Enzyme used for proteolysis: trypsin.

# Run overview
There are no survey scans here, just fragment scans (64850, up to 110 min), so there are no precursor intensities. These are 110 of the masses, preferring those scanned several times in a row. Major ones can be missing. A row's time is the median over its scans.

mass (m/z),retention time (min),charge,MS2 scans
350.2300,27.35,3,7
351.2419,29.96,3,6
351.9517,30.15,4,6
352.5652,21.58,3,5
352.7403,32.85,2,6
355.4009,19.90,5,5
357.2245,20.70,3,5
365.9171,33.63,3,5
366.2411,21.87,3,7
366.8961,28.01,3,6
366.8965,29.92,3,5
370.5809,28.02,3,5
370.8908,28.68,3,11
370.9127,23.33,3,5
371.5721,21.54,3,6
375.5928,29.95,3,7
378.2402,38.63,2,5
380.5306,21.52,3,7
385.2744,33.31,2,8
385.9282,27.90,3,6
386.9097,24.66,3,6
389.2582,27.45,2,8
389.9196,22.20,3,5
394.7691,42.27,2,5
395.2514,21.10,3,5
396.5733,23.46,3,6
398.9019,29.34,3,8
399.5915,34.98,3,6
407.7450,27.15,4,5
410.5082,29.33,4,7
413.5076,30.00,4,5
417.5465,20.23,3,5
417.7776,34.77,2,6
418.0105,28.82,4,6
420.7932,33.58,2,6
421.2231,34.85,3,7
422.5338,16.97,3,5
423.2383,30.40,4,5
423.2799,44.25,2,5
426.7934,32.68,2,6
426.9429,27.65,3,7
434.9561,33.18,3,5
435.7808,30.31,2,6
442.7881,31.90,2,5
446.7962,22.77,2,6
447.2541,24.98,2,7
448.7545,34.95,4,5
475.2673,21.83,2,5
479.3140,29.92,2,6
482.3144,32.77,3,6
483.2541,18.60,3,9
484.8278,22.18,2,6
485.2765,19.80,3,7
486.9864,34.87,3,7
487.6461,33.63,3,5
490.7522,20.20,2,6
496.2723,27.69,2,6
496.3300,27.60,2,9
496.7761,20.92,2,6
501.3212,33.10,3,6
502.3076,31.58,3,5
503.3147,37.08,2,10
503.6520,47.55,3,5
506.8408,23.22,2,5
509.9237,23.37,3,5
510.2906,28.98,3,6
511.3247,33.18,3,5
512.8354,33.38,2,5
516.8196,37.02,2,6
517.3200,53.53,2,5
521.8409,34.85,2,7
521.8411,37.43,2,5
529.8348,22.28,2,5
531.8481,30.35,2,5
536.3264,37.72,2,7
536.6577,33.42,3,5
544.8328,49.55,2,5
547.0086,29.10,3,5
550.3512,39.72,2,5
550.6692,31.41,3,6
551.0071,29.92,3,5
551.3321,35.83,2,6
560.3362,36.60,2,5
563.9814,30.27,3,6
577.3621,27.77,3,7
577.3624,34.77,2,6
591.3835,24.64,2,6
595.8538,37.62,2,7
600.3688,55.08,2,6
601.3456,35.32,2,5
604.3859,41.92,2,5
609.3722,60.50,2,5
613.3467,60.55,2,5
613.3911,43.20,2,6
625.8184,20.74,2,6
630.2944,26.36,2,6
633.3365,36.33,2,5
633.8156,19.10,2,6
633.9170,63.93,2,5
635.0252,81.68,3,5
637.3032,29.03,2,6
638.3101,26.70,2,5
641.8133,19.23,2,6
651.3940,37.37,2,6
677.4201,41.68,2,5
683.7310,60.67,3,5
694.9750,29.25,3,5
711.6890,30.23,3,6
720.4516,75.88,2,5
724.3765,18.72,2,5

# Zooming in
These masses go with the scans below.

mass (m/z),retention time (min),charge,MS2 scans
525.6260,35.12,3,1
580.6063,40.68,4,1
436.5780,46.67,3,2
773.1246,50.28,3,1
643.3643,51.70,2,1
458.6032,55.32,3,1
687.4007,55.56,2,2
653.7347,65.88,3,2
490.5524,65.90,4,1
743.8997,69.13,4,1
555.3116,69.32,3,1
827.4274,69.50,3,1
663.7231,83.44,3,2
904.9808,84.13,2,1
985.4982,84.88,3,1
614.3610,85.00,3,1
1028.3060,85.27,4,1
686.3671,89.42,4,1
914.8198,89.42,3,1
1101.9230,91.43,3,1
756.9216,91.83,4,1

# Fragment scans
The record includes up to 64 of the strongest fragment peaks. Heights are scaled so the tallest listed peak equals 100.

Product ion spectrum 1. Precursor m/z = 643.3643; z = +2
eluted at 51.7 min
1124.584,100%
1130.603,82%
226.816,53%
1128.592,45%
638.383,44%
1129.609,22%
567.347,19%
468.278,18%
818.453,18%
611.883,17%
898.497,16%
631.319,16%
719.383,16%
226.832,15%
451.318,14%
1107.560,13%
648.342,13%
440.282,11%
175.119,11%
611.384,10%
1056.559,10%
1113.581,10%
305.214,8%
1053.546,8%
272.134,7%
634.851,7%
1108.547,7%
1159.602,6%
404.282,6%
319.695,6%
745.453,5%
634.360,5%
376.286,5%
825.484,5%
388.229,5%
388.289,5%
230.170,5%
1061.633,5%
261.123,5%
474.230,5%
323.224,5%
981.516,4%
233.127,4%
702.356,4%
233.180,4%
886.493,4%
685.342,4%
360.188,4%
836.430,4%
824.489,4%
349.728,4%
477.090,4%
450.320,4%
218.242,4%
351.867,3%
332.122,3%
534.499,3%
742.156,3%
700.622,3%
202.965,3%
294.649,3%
Assigned peaks: {"y1": 175.12, "y2-NH3": 272.13, "tag ion": 305.21, "y3": 388.23, "a1": 440.28, "b1": 468.28, "b2": 567.35, "y5-NH3": 631.32, "precursor-H2O^2": 634.36, "precursor-NH3^2": 634.85, "b3": 638.38, "y5": 648.34, "y6-NH3": 702.36, "y6": 719.38, "y7": 818.45, "b5": 898.50}
Plausible peptides: {"(tmtpro)-YVAPYVNR": 0.98}

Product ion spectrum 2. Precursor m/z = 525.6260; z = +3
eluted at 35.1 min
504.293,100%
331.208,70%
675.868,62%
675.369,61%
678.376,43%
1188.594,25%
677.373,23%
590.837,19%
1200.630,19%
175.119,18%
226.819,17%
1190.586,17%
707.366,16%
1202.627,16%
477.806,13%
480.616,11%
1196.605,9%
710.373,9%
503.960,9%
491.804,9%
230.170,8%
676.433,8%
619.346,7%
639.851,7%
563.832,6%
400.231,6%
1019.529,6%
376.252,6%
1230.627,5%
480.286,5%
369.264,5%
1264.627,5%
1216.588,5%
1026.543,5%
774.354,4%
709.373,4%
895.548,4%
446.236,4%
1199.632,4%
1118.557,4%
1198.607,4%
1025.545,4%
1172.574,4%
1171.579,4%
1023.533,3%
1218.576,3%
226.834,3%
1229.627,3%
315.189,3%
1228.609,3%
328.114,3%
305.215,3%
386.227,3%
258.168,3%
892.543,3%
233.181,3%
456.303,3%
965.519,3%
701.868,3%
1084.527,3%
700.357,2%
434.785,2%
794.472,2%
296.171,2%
Assigned peaks: {"y1": 175.12, "tag ion": 305.22, "y3": 331.21, "b1^2": 369.26, "b2^2": 434.79, "y4": 446.24, "b3^2": 491.80, "precursor-CH4SO^3": 504.29, "y7-CH4SO": 774.35}
Plausible peptides: {"(tmtpro)-K(tmtpro)MNM(ox)DGVR": 0.90}

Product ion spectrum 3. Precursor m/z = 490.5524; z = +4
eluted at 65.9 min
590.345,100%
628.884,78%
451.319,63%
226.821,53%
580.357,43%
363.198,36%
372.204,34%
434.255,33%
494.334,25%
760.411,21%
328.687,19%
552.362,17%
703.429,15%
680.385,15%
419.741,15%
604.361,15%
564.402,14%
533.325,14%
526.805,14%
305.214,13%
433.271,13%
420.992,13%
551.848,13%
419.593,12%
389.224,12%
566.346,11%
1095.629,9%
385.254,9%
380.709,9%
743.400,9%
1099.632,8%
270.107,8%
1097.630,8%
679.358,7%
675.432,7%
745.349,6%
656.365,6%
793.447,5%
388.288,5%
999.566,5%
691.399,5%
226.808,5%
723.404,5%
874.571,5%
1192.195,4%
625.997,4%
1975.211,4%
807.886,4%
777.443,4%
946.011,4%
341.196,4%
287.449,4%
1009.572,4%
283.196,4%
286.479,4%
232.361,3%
Assigned peaks: {"internal-PGD": 270.11, "tag ion": 305.21, "y3": 385.25, "y9^3": 419.59, "b1": 434.26, "y6^2": 494.33, "b2": 533.33, "y7^2": 551.85, "y8^2": 580.36, "b3": 590.35, "y9^2": 628.88, "a4": 675.43, "b4": 703.43, "y5": 874.57}
Plausible peptides: {"(tmtpro)-EVGIPGDLGK(tmtpro)PIR": 0.99}

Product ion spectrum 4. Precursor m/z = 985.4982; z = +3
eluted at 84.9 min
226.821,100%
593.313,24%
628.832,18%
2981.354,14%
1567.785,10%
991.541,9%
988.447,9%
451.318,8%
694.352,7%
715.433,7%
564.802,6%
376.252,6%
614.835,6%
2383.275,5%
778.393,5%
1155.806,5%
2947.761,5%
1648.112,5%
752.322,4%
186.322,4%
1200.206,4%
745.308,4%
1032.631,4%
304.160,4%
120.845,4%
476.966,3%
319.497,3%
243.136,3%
Assigned peaks: {"y2": 304.16, "b1": 376.25, "b7^2": 564.80, "b8^2": 593.31, "b9^2": 628.83, "b10^2": 694.35, "b4": 715.43, "b12^2": 778.39, "y8": 988.45, "b6": 991.54, "y14": 1567.79}
Plausible peptides: {"(tmtpro)-APIEFEHGAMPAAINLPLMNNDER": 0.90}

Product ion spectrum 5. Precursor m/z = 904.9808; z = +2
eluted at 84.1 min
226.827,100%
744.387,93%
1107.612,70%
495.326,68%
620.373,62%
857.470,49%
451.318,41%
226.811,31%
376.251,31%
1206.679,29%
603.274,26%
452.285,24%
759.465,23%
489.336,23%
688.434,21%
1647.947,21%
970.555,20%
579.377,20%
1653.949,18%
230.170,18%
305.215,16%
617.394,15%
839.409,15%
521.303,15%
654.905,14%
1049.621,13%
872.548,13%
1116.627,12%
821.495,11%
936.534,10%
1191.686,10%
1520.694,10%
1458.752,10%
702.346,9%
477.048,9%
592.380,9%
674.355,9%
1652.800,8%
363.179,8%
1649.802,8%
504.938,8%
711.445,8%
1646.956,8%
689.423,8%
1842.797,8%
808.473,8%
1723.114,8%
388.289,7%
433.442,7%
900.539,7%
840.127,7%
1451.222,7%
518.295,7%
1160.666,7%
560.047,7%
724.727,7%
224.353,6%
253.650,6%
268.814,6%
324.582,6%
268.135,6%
Assigned peaks: {"tag ion": 305.22, "b1": 452.29, "y4": 518.30, "b2": 603.27, "a3": 674.36, "b3": 702.35, "y6": 744.39, "b4": 839.41, "y7": 857.47, "y8": 970.56, "y9": 1107.61, "y10": 1206.68}
Plausible peptides: {"(tmtpro)-FC(triox)VHLIPETLER": 0.90}

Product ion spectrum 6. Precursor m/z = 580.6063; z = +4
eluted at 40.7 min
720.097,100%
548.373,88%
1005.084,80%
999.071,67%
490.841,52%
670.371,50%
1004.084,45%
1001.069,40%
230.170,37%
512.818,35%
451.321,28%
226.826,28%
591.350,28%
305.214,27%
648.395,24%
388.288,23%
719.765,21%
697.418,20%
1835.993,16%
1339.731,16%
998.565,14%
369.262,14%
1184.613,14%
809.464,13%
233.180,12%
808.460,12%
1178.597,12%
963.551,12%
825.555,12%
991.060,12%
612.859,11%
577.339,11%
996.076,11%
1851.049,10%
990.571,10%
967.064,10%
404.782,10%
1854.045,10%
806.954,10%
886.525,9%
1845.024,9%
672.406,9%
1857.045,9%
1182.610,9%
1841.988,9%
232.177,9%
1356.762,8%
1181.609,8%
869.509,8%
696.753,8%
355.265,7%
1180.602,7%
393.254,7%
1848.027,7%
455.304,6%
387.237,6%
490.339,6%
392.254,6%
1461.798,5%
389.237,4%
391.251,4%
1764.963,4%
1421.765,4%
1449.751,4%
Assigned peaks: {"tag ion": 305.21, "b1^2": 369.26, "b2^2": 404.78, "y1": 451.32, "b3^2": 455.30, "y3^2": 490.84, "b4^2": 512.82, "y2": 548.37, "b5^2": 577.34, "b8^3": 591.35, "b6^2": 612.86, "y6^2": 648.40, "b7^2": 670.37, "b8^2": 886.53, "b7": 1339.73}
Plausible peptides: {"(tmtpro)-K(tmtpro)ATDEADK(tmtpro)PK(tmtpro)": 0.99}

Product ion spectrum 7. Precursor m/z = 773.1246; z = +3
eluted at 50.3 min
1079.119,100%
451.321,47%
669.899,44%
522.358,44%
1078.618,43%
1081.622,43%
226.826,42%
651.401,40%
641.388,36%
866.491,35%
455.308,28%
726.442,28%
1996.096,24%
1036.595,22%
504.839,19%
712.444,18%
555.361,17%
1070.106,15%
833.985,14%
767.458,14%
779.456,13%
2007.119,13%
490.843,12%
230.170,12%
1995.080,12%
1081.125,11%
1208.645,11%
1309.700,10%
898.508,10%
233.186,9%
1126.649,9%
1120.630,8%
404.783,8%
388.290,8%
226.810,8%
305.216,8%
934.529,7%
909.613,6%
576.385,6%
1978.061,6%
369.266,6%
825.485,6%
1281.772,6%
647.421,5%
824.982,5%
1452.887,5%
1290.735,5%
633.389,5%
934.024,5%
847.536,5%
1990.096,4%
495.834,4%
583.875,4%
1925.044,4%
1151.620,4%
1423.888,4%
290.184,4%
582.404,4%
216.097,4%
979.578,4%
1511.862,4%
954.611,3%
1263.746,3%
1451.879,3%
Assigned peaks: {"internal-SQ": 216.10, "tag ion": 305.22, "b1^2": 369.27, "b2^2": 404.78, "y1": 451.32, "b3^2": 455.31, "b4-H2O^2": 495.83, "b4^2": 504.84, "y2": 522.36, "b5^2": 555.36, "b6^2": 583.88, "y3-H2O": 633.39, "b7^2": 641.39, "y3": 651.40, "b8^2": 669.90, "b9^2": 726.44, "precursor-NH3^3": 767.46, "y4": 779.46, "b11-H2O^2": 824.98, "b11-NH3^2": 825.49, "b11^2": 833.99, "y5": 866.49, "b12^2": 898.51, "b3": 909.61, "b13^2": 934.02, "b13^2+i": 934.53, "y6": 979.58, "y7": 1036.60, "y8": 1151.62, "y9": 1208.65, "b7-H2O": 1263.75, "b7": 1281.77, "y10": 1309.70, "a9": 1423.89, "b9": 1451.88, "b9+i": 1452.89}
Plausible peptides: {"(tmtpro)-K(tmtpro)ATVTGDGLSQEAK(tmtpro)": 0.99}

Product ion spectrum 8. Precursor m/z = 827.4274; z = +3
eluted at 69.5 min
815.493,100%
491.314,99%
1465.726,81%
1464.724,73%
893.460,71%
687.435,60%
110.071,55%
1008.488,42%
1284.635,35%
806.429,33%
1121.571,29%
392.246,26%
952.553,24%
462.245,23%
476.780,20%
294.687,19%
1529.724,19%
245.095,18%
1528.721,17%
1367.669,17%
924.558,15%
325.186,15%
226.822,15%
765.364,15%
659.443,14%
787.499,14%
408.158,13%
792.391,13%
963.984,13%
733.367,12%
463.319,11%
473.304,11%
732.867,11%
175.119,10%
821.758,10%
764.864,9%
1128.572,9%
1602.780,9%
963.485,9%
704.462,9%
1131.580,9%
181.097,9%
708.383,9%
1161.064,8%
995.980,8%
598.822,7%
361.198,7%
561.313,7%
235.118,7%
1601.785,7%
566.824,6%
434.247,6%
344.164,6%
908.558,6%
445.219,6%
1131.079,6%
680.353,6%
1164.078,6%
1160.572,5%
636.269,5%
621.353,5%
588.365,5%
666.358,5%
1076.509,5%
Assigned peaks: {"imm H": 110.07, "y1": 175.12, "internal-HP": 235.12, "internal-PM(ox)": 245.10, "internal-PVQ": 325.19, "y2": 361.20, "b1": 392.25, "internal-PM(ox)Y": 408.16, "y3-NH3": 445.22, "y3": 462.25, "a2": 463.32, "b2-H2O": 473.30, "b6^2": 476.78, "b2": 491.31, "y4": 561.31, "b3": 588.37, "b8^2": 598.82, "internal-PM(ox)YID": 636.27, "a4": 659.44, "b9^2": 680.35, "b4": 687.44, "y5": 708.38, "y12-CH4SO^2": 732.87, "y12-CH4SO^2+i": 733.37, "y12^2": 764.86, "y12^2+i": 765.36, "a5": 787.50, "b5": 815.49, "precursor-NH3^3": 821.76, "y7": 893.46, "a6": 924.56, "b6": 952.55, "y8": 1008.49, "y9": 1121.57, "y10": 1284.64, "y11-CH4SO": 1367.67, "y12-CH4SO": 1464.72, "y12-CH4SO+i": 1465.73, "y12": 1528.72, "y12+i": 1529.72, "y13-CH4SO": 1601.79, "y13-CH4SO+i": 1602.78}
Plausible peptides: {"(tmtpro)-SVPVQHPM(ox)YIDGQFVTWR": 0.99}

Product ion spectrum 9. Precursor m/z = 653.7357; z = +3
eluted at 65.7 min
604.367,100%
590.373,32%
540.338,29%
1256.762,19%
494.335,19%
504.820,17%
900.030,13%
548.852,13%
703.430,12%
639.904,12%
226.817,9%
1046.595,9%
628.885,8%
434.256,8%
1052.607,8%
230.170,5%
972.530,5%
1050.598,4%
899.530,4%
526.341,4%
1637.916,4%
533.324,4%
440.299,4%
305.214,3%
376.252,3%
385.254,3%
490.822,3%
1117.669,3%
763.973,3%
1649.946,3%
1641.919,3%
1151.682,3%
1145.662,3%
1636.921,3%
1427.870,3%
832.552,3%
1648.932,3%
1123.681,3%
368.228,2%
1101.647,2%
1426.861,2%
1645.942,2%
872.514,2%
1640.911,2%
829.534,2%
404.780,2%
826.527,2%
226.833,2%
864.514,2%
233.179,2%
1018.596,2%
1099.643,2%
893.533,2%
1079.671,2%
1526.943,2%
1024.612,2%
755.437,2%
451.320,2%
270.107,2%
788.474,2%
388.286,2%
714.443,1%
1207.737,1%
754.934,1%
The same neutral mass as scan 3, in a different charge state and at about the same time. The peaks in common include that scan's b1, b2, b4, y3, y6^2 and y9^2.
Assigned peaks: {"tag ion": 305.21, "y3-NH3": 368.23, "y3": 385.25, "b1": 434.26, "y6^2": 494.34, "b2": 533.32, "y9^2": 628.89, "b4": 703.43, "b7": 972.53, "y9": 1256.76, "y11": 1426.86, "y11+i": 1427.87}
Plausible peptides: {"(tmtpro)-EVGIPGDLGK(tmtpro)PIR": 0.90}

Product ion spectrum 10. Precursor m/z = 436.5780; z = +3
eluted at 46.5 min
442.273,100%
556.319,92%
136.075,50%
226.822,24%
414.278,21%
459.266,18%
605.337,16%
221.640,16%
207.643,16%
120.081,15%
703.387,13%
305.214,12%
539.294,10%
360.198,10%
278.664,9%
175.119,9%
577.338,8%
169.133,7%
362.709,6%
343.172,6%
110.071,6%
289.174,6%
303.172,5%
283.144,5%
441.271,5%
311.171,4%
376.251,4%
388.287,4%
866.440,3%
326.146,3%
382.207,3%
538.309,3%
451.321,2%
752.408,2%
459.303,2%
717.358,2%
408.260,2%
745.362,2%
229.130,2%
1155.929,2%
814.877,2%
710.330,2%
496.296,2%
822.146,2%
Assigned peaks: {"imm H": 110.07, "imm F": 120.08, "imm Y": 136.08, "y1": 175.12, "b1^2": 221.64, "y2-NH3": 229.13, "y5^2": 278.66, "b2^2": 303.17, "tag ion": 305.21, "internal-PVN": 311.17, "y3-NH3": 343.17, "y3": 360.20, "internal-PVNA": 382.21, "a1": 414.28, "b1": 442.27, "y4": 459.27, "y5-NH3": 539.29, "y5": 556.32, "a2": 577.34, "b2": 605.34, "y6": 703.39, "b3": 752.41}
Plausible peptides: {"(tmtpro)-HYFPVNAR": 0.99}

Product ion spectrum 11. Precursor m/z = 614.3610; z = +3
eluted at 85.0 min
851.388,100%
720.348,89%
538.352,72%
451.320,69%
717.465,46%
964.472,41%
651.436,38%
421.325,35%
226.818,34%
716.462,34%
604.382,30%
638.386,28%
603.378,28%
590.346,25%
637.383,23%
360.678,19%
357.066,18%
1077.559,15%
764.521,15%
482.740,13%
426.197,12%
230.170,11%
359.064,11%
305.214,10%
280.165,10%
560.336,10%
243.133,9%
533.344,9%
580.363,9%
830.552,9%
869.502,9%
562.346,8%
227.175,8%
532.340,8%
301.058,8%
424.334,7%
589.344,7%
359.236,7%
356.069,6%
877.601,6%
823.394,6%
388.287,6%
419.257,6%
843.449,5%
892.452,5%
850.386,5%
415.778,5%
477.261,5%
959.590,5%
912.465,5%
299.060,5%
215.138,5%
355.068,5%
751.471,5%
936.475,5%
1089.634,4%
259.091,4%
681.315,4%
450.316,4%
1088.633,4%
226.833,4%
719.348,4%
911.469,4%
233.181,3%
Assigned peaks: {"internal-IL": 227.18, "tag ion": 305.21, "y1": 451.32, "b2": 477.26, "y2": 538.35, "y3": 651.44, "b4": 720.35, "y4": 764.52, "a5": 823.39, "b5": 851.39, "y5": 877.60, "a6": 936.48, "b6": 964.47, "b7": 1077.56}
Plausible peptides: {"(tmtpro)-GDQDMILLLSK(tmtpro)": 0.99}

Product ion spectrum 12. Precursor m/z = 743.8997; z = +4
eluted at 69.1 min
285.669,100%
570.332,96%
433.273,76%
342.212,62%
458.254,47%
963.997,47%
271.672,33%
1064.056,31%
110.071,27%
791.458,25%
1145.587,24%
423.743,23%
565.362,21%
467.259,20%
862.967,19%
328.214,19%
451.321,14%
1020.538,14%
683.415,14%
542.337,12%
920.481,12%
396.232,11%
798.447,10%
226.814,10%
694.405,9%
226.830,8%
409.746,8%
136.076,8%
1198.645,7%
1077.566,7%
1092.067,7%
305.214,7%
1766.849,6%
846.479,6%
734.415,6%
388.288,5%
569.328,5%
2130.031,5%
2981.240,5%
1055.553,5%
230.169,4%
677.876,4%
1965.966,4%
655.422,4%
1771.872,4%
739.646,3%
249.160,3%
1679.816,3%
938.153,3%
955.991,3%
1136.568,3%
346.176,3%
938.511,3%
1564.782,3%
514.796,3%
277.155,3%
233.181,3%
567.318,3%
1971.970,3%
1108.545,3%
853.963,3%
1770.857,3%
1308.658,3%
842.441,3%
Assigned peaks: {"imm H": 110.07, "imm Y": 136.08, "b2-NH3^2": 277.16, "b2^2": 285.67, "tag ion": 305.21, "b3^2": 342.21, "y4^2": 396.23, "b4^2": 423.74, "b1": 433.27, "y1": 451.32, "b5-H2O^2": 458.25, "b5^2": 467.26, "b6-H2O^2": 514.80, "a2": 542.34, "y2": 565.36, "b7^2": 567.32, "b2": 570.33, "a3": 655.42, "y8^2": 677.88, "b3": 683.42, "y3": 694.41, "y9^2": 734.42, "precursor-NH3^4": 739.65, "y4": 791.46, "y10^2": 798.45, "b4": 846.48, "y11-H2O^2": 853.96, "y11^2": 862.97, "y12^2": 920.48, "y13^2": 964.00, "y14^2": 1020.54, "y15^2": 1064.06, "y16^2": 1145.59, "y7": 1198.65}
Plausible peptides: {"(tmtpro)-QHLYSISDEQLRPYFPENK(tmtpro)": 0.99}

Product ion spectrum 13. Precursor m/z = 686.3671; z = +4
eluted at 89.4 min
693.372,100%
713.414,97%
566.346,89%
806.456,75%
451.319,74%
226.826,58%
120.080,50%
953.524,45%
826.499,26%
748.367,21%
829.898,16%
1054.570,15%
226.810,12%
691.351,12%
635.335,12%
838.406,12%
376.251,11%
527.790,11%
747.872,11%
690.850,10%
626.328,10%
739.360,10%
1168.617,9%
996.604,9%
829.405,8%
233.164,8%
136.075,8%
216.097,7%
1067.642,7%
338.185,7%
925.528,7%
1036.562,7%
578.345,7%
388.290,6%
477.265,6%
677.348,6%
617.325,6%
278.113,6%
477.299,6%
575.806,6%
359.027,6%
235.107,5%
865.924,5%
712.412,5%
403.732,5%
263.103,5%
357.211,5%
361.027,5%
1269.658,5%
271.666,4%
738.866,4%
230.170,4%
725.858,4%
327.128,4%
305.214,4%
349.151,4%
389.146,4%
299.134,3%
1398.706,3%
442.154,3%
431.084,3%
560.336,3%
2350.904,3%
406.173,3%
Assigned peaks: {"imm F": 120.08, "imm Y": 136.08, "internal-TN": 216.10, "internal-YA": 235.11, "internal-FD": 263.10, "internal-NY": 278.11, "tag ion": 305.21, "internal-NYA": 349.15, "y3^2": 357.21, "b1": 376.25, "internal-NYAG": 406.17, "y1": 451.32, "b2": 477.30, "b3-H2O": 560.34, "y2": 566.35, "b3": 578.35, "b4": 693.37, "y3": 713.41, "b5": 806.46, "y4": 826.50, "a6": 925.53, "b6": 953.52, "y6": 996.60, "b7-H2O": 1036.56, "b7": 1054.57, "y7": 1067.64, "b8": 1168.62, "b9": 1269.66, "b10": 1398.71}
Plausible peptides: {"(tmtpro)-ATTDLFTNTENYAGIIFDK(tmtpro)": 0.99}

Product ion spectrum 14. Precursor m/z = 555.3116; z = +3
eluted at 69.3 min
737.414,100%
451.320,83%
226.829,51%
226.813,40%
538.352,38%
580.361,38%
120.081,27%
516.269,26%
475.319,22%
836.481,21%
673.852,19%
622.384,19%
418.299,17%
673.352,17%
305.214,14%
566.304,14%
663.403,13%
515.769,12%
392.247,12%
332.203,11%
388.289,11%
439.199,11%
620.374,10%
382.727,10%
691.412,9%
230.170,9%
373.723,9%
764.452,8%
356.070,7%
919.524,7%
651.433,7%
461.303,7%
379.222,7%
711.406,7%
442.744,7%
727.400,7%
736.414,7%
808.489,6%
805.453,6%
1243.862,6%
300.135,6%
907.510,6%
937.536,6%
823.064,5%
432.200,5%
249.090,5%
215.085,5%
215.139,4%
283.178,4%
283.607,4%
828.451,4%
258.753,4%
Assigned peaks: {"imm F": 120.08, "internal-TM(ox)": 249.09, "tag ion": 305.21, "b1": 418.30, "y1": 451.32, "b2": 475.32, "y2": 580.36, "b3": 622.38, "y3-CH4SO": 663.40, "y3": 727.40, "b4": 737.41, "y4-CH4SO": 764.45, "a5": 808.49, "y4": 828.45, "b5": 836.48, "b6-H2O": 919.52, "b6": 937.54}
Plausible peptides: {"(tmtpro)-LGFDVTM(ox)EK(tmtpro)": 0.99}

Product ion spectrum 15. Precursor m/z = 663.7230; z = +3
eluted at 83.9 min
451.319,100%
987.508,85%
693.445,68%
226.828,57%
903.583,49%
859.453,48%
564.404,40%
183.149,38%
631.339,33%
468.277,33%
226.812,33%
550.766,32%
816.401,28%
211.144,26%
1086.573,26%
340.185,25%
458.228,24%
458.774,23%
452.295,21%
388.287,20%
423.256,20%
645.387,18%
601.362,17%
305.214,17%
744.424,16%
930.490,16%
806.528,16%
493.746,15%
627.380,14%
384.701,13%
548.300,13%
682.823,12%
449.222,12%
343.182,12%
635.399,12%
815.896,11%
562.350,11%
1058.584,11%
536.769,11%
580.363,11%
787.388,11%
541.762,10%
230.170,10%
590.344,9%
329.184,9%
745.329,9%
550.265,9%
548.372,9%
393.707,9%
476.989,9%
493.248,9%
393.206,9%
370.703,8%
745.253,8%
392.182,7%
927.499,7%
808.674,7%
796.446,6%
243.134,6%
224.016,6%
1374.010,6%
Assigned peaks: {"internal-PI-CO": 183.15, "internal-PI": 211.14, "internal-IE": 243.13, "tag ion": 305.21, "internal-PIE": 340.19, "internal-YLN(deam)": 392.18, "y1": 451.32, "y5^2": 452.30, "b1": 468.28, "y2": 564.40, "b2": 631.34, "y3": 693.45, "b3": 744.42, "y4": 806.53, "b4": 859.45, "y5": 903.58, "b5": 930.49, "b6": 987.51, "a7": 1058.58, "b7": 1086.57}
Plausible peptides: {"(tmtpro)-YYLN(deam)AGVPIEIK(tmtpro)": 0.99}

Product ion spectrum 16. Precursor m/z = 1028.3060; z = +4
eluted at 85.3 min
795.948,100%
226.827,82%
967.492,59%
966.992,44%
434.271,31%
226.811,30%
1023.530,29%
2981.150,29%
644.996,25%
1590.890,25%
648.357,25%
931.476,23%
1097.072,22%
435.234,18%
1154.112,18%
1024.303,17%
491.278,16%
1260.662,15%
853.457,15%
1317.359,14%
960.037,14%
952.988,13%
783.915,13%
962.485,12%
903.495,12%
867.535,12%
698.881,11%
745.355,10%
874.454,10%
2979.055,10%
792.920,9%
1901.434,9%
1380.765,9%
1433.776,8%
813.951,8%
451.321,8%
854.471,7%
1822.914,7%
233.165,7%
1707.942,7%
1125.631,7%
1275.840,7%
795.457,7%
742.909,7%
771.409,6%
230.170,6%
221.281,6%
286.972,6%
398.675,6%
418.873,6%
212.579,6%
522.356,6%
Assigned peaks: {"y4^2": 434.27, "y3": 435.23, "b2": 491.28, "b6^2": 648.36, "b7^2": 698.88, "b9-H2O^2": 783.92, "b9^2": 792.92, "y11^2": 795.95, "y12^2": 853.46, "y4": 867.54, "b10^2": 874.45, "b11^2": 931.48, "b12^2": 966.99, "b12^2+i": 967.49, "b13^2": 1023.53, "b14^2": 1097.07, "b17^2": 1260.66, "y9": 1380.77, "y11": 1590.89}
Plausible peptides: {"(tmtpro)-ADEK(tmtpro)QDTSTYNALFLVDPLGNNLDK(tmtpro)PYR": 0.99}

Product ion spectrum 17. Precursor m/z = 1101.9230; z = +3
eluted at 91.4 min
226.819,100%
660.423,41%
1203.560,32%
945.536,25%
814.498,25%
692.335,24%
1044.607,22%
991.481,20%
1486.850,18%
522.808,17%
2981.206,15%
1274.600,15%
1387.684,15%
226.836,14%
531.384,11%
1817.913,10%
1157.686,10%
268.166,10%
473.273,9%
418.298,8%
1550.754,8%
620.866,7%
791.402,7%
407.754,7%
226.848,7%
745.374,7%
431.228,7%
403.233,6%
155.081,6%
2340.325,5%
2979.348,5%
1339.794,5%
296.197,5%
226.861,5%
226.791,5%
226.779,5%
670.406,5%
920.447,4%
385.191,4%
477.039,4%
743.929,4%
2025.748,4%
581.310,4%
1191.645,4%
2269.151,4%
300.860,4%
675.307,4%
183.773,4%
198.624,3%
Assigned peaks: {"internal-PG": 155.08, "internal-PGL": 268.17, "internal-PGMV": 385.19, "b1": 418.30, "internal-PGLY": 431.23, "b2": 531.38, "b3": 660.42, "y5-NH3": 675.31, "y5": 692.34, "y6": 791.40, "b5": 814.50, "y7": 920.45, "b6": 945.54, "y8": 991.48, "b7": 1044.61, "b8": 1157.69, "y10": 1203.56, "y11": 1274.60, "b10-H2O": 1339.79, "y12": 1387.68, "b11": 1486.85, "y13": 1550.75, "y16": 1817.91}
Plausible peptides: {"(tmtpro)-ILEPGMVLTVEPGLYIAPDAEVPEQYR": 0.99}

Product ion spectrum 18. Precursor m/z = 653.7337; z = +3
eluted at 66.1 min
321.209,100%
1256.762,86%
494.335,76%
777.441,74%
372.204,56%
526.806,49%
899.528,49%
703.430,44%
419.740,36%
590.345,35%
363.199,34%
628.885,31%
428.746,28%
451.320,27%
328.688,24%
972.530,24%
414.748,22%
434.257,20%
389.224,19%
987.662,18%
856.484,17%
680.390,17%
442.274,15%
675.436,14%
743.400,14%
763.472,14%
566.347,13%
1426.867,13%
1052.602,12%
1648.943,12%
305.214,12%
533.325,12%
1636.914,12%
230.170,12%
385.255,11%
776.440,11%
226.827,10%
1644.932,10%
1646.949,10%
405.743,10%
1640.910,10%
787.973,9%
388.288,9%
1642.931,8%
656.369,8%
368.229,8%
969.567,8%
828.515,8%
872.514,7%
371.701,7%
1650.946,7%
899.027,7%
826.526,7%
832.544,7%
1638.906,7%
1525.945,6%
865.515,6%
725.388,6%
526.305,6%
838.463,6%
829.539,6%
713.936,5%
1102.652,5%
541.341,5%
The same neutral mass as scan 3, at another charge and at about the same time. The peaks in common include scan 3's b1, b2, b3, b4, y3, y6^2 and y9^2.
Assigned peaks: {"tag ion": 305.21, "y3-NH3": 368.23, "y3": 385.26, "b1": 434.26, "y6^2": 494.34, "b2": 533.33, "b3": 590.35, "y9^2": 628.89, "a4": 675.44, "b4": 703.43, "y11^2": 713.94, "y12^2": 763.47, "b10^2": 787.97, "internal-PGDLGK(tmtpro)": 872.51, "b7": 972.53, "y6": 987.66, "y9": 1256.76, "y11": 1426.87, "y12": 1525.95}
Plausible peptides: {"(tmtpro)-EVGIPGDLGK(tmtpro)PIR": 0.98}
Probably mixed in: (tmtpro)-HVDSLITIPNDK(tmtpro)/3 at m/z 654.05, with y1 451.32, b2 541.34, y2 566.35, b3 656.37, y3 680.39, b4 743.40, y4 777.44, b5 856.48, b6 969.57

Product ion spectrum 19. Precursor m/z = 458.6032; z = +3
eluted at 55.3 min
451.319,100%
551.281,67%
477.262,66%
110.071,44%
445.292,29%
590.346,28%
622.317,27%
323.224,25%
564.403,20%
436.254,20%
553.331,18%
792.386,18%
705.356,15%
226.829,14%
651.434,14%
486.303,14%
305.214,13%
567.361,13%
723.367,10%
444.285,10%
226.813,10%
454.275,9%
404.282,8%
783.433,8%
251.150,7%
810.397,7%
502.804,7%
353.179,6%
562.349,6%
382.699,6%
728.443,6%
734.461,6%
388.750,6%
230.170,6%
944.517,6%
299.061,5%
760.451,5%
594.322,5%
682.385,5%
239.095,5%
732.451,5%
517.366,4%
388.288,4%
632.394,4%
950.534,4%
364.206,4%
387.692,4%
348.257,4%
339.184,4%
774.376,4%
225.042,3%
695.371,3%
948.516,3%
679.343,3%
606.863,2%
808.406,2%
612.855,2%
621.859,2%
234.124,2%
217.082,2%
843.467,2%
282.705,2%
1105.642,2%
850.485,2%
Assigned peaks: {"y2^2": 282.71, "tag ion": 305.21, "b1": 436.25, "y1": 451.32, "b2": 551.28, "y2": 564.40, "a3": 594.32, "b3": 622.32, "y3": 651.43, "a4": 695.37, "b4-H2O": 705.36, "b4": 723.37, "b5-H2O": 792.39, "b5": 810.40}
Plausible peptides: {"(tmtpro)-MDATSLK(tmtpro)": 0.99}

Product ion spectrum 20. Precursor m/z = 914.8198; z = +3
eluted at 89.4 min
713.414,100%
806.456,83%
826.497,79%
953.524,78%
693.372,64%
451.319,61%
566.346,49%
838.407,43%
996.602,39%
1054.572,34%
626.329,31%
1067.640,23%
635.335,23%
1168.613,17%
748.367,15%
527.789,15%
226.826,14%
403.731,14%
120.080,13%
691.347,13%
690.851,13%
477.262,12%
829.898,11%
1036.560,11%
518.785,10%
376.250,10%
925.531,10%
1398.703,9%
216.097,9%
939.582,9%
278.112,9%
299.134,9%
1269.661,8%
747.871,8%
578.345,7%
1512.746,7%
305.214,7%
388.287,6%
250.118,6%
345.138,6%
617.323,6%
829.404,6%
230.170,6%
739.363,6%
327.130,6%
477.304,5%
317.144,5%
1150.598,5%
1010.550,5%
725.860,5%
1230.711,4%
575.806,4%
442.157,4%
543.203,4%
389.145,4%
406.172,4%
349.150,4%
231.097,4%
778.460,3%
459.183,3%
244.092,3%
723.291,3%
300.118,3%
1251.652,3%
Same neutral mass as scan 13, in a different charge state and at about the same time. The peaks in common include scan 13's b9, b10, y1, y2, y3, y4, y6 and y7.
Assigned peaks: {"imm F": 120.08, "internal-TN": 216.10, "internal-TE": 231.10, "internal-EN": 244.09, "internal-NY-CO": 250.12, "internal-NY": 278.11, "internal-TNT-H2O": 299.13, "tag ion": 305.21, "internal-TNT": 317.14, "internal-NTE-H2O": 327.13, "internal-NTE": 345.14, "internal-NYA": 349.15, "b1": 376.25, "internal-NYAG": 406.17, "y1": 451.32, "internal-NTEN": 459.18, "y2": 566.35, "b3": 578.35, "b4": 693.37, "y3": 713.41, "a5": 778.46, "b5": 806.46, "y4": 826.50, "a6": 925.53, "y5": 939.58, "b6": 953.52, "y6": 996.60, "b7-H2O": 1036.56, "b7": 1054.57, "y7": 1067.64, "b8-H2O": 1150.60, "b8": 1168.61, "y8": 1230.71, "b9-H2O": 1251.65, "b9": 1269.66, "b10": 1398.70, "b11": 1512.75}
Plausible peptides: {"(tmtpro)-ATTDLFTNTENYAGIIFDK(tmtpro)": 0.99}

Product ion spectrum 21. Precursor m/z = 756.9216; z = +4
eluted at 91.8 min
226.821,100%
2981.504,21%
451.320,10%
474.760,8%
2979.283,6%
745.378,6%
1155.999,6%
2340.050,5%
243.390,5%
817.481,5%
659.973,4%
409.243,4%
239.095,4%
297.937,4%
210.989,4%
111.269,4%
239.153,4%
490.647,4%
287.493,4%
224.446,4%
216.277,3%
Assigned peaks: none made
Plausible peptides: unknown

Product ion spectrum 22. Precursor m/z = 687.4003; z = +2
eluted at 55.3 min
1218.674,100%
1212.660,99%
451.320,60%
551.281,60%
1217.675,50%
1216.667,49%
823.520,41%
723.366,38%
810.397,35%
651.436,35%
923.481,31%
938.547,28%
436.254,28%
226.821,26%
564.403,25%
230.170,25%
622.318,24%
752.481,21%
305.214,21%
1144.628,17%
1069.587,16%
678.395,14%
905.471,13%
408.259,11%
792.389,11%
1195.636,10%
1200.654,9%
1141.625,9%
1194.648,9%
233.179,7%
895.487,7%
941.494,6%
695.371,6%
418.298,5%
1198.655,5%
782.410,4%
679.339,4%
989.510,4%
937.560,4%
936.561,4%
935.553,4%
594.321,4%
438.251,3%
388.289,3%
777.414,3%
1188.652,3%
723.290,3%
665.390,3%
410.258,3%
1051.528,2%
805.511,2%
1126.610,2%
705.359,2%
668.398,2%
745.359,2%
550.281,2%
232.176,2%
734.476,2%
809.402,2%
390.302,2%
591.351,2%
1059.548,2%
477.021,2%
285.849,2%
The same neutral mass as scan 19, in a different charge state and at about the same time. Shared peaks include that scan's b1, b2, b3, b4, b5, y1, y2 and y3.
Assigned peaks: {"tag ion": 305.21, "a1": 408.26, "b1": 436.25, "y1": 451.32, "b2": 551.28, "y2": 564.40, "a3": 594.32, "b3": 622.32, "y3": 651.44, "precursor-H2O^2": 678.40, "a4": 695.37, "b4-H2O": 705.36, "b4": 723.37, "y4-H2O": 734.48, "y4": 752.48, "b5-H2O": 792.39, "y5-H2O": 805.51, "b5": 810.40, "y5": 823.52, "a6": 895.49, "b6-H2O": 905.47, "b6": 923.48, "y6": 938.55}
Plausible peptides: {"(tmtpro)-MDATSLK(tmtpro)": 0.99}

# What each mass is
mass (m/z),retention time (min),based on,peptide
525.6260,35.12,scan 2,(tmtpro)-K(tmtpro)MNM(ox)DGVR
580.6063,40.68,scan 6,(tmtpro)-K(tmtpro)ATDEADK(tmtpro)PK(tmtpro)
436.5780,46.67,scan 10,(tmtpro)-HYFPVNAR
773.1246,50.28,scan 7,(tmtpro)-K(tmtpro)ATVTGDGLSQEAK(tmtpro)
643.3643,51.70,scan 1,(tmtpro)-YVAPYVNR
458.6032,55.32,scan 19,(tmtpro)-MDATSLK(tmtpro)
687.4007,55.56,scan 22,(tmtpro)-MDATSLK(tmtpro)
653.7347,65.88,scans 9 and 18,(tmtpro)-EVGIPGDLGK(tmtpro)PIR
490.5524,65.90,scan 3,(tmtpro)-EVGIPGDLGK(tmtpro)PIR
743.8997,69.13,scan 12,(tmtpro)-QHLYSISDEQLRPYFPENK(tmtpro)
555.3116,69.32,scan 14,(tmtpro)-LGFDVTM(ox)EK(tmtpro)
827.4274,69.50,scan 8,(tmtpro)-SVPVQHPM(ox)YIDGQFVTWR
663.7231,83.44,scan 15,(tmtpro)-YYLN(deam)AGVPIEIK(tmtpro)
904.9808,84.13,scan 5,(tmtpro)-FC(triox)VHLIPETLER
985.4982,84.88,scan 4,(tmtpro)-APIEFEHGAMPAAINLPLMNNDER
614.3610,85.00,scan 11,(tmtpro)-GDQDMILLLSK(tmtpro)
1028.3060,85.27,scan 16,(tmtpro)-ADEK(tmtpro)QDTSTYNALFLVDPLGNNLDK(tmtpro)PYR
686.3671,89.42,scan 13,(tmtpro)-ATTDLFTNTENYAGIIFDK(tmtpro)
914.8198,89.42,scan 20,(tmtpro)-ATTDLFTNTENYAGIIFDK(tmtpro)
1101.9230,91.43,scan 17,(tmtpro)-ILEPGMVLTVEPGLYIAPDAEVPEQYR
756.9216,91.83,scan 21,unknown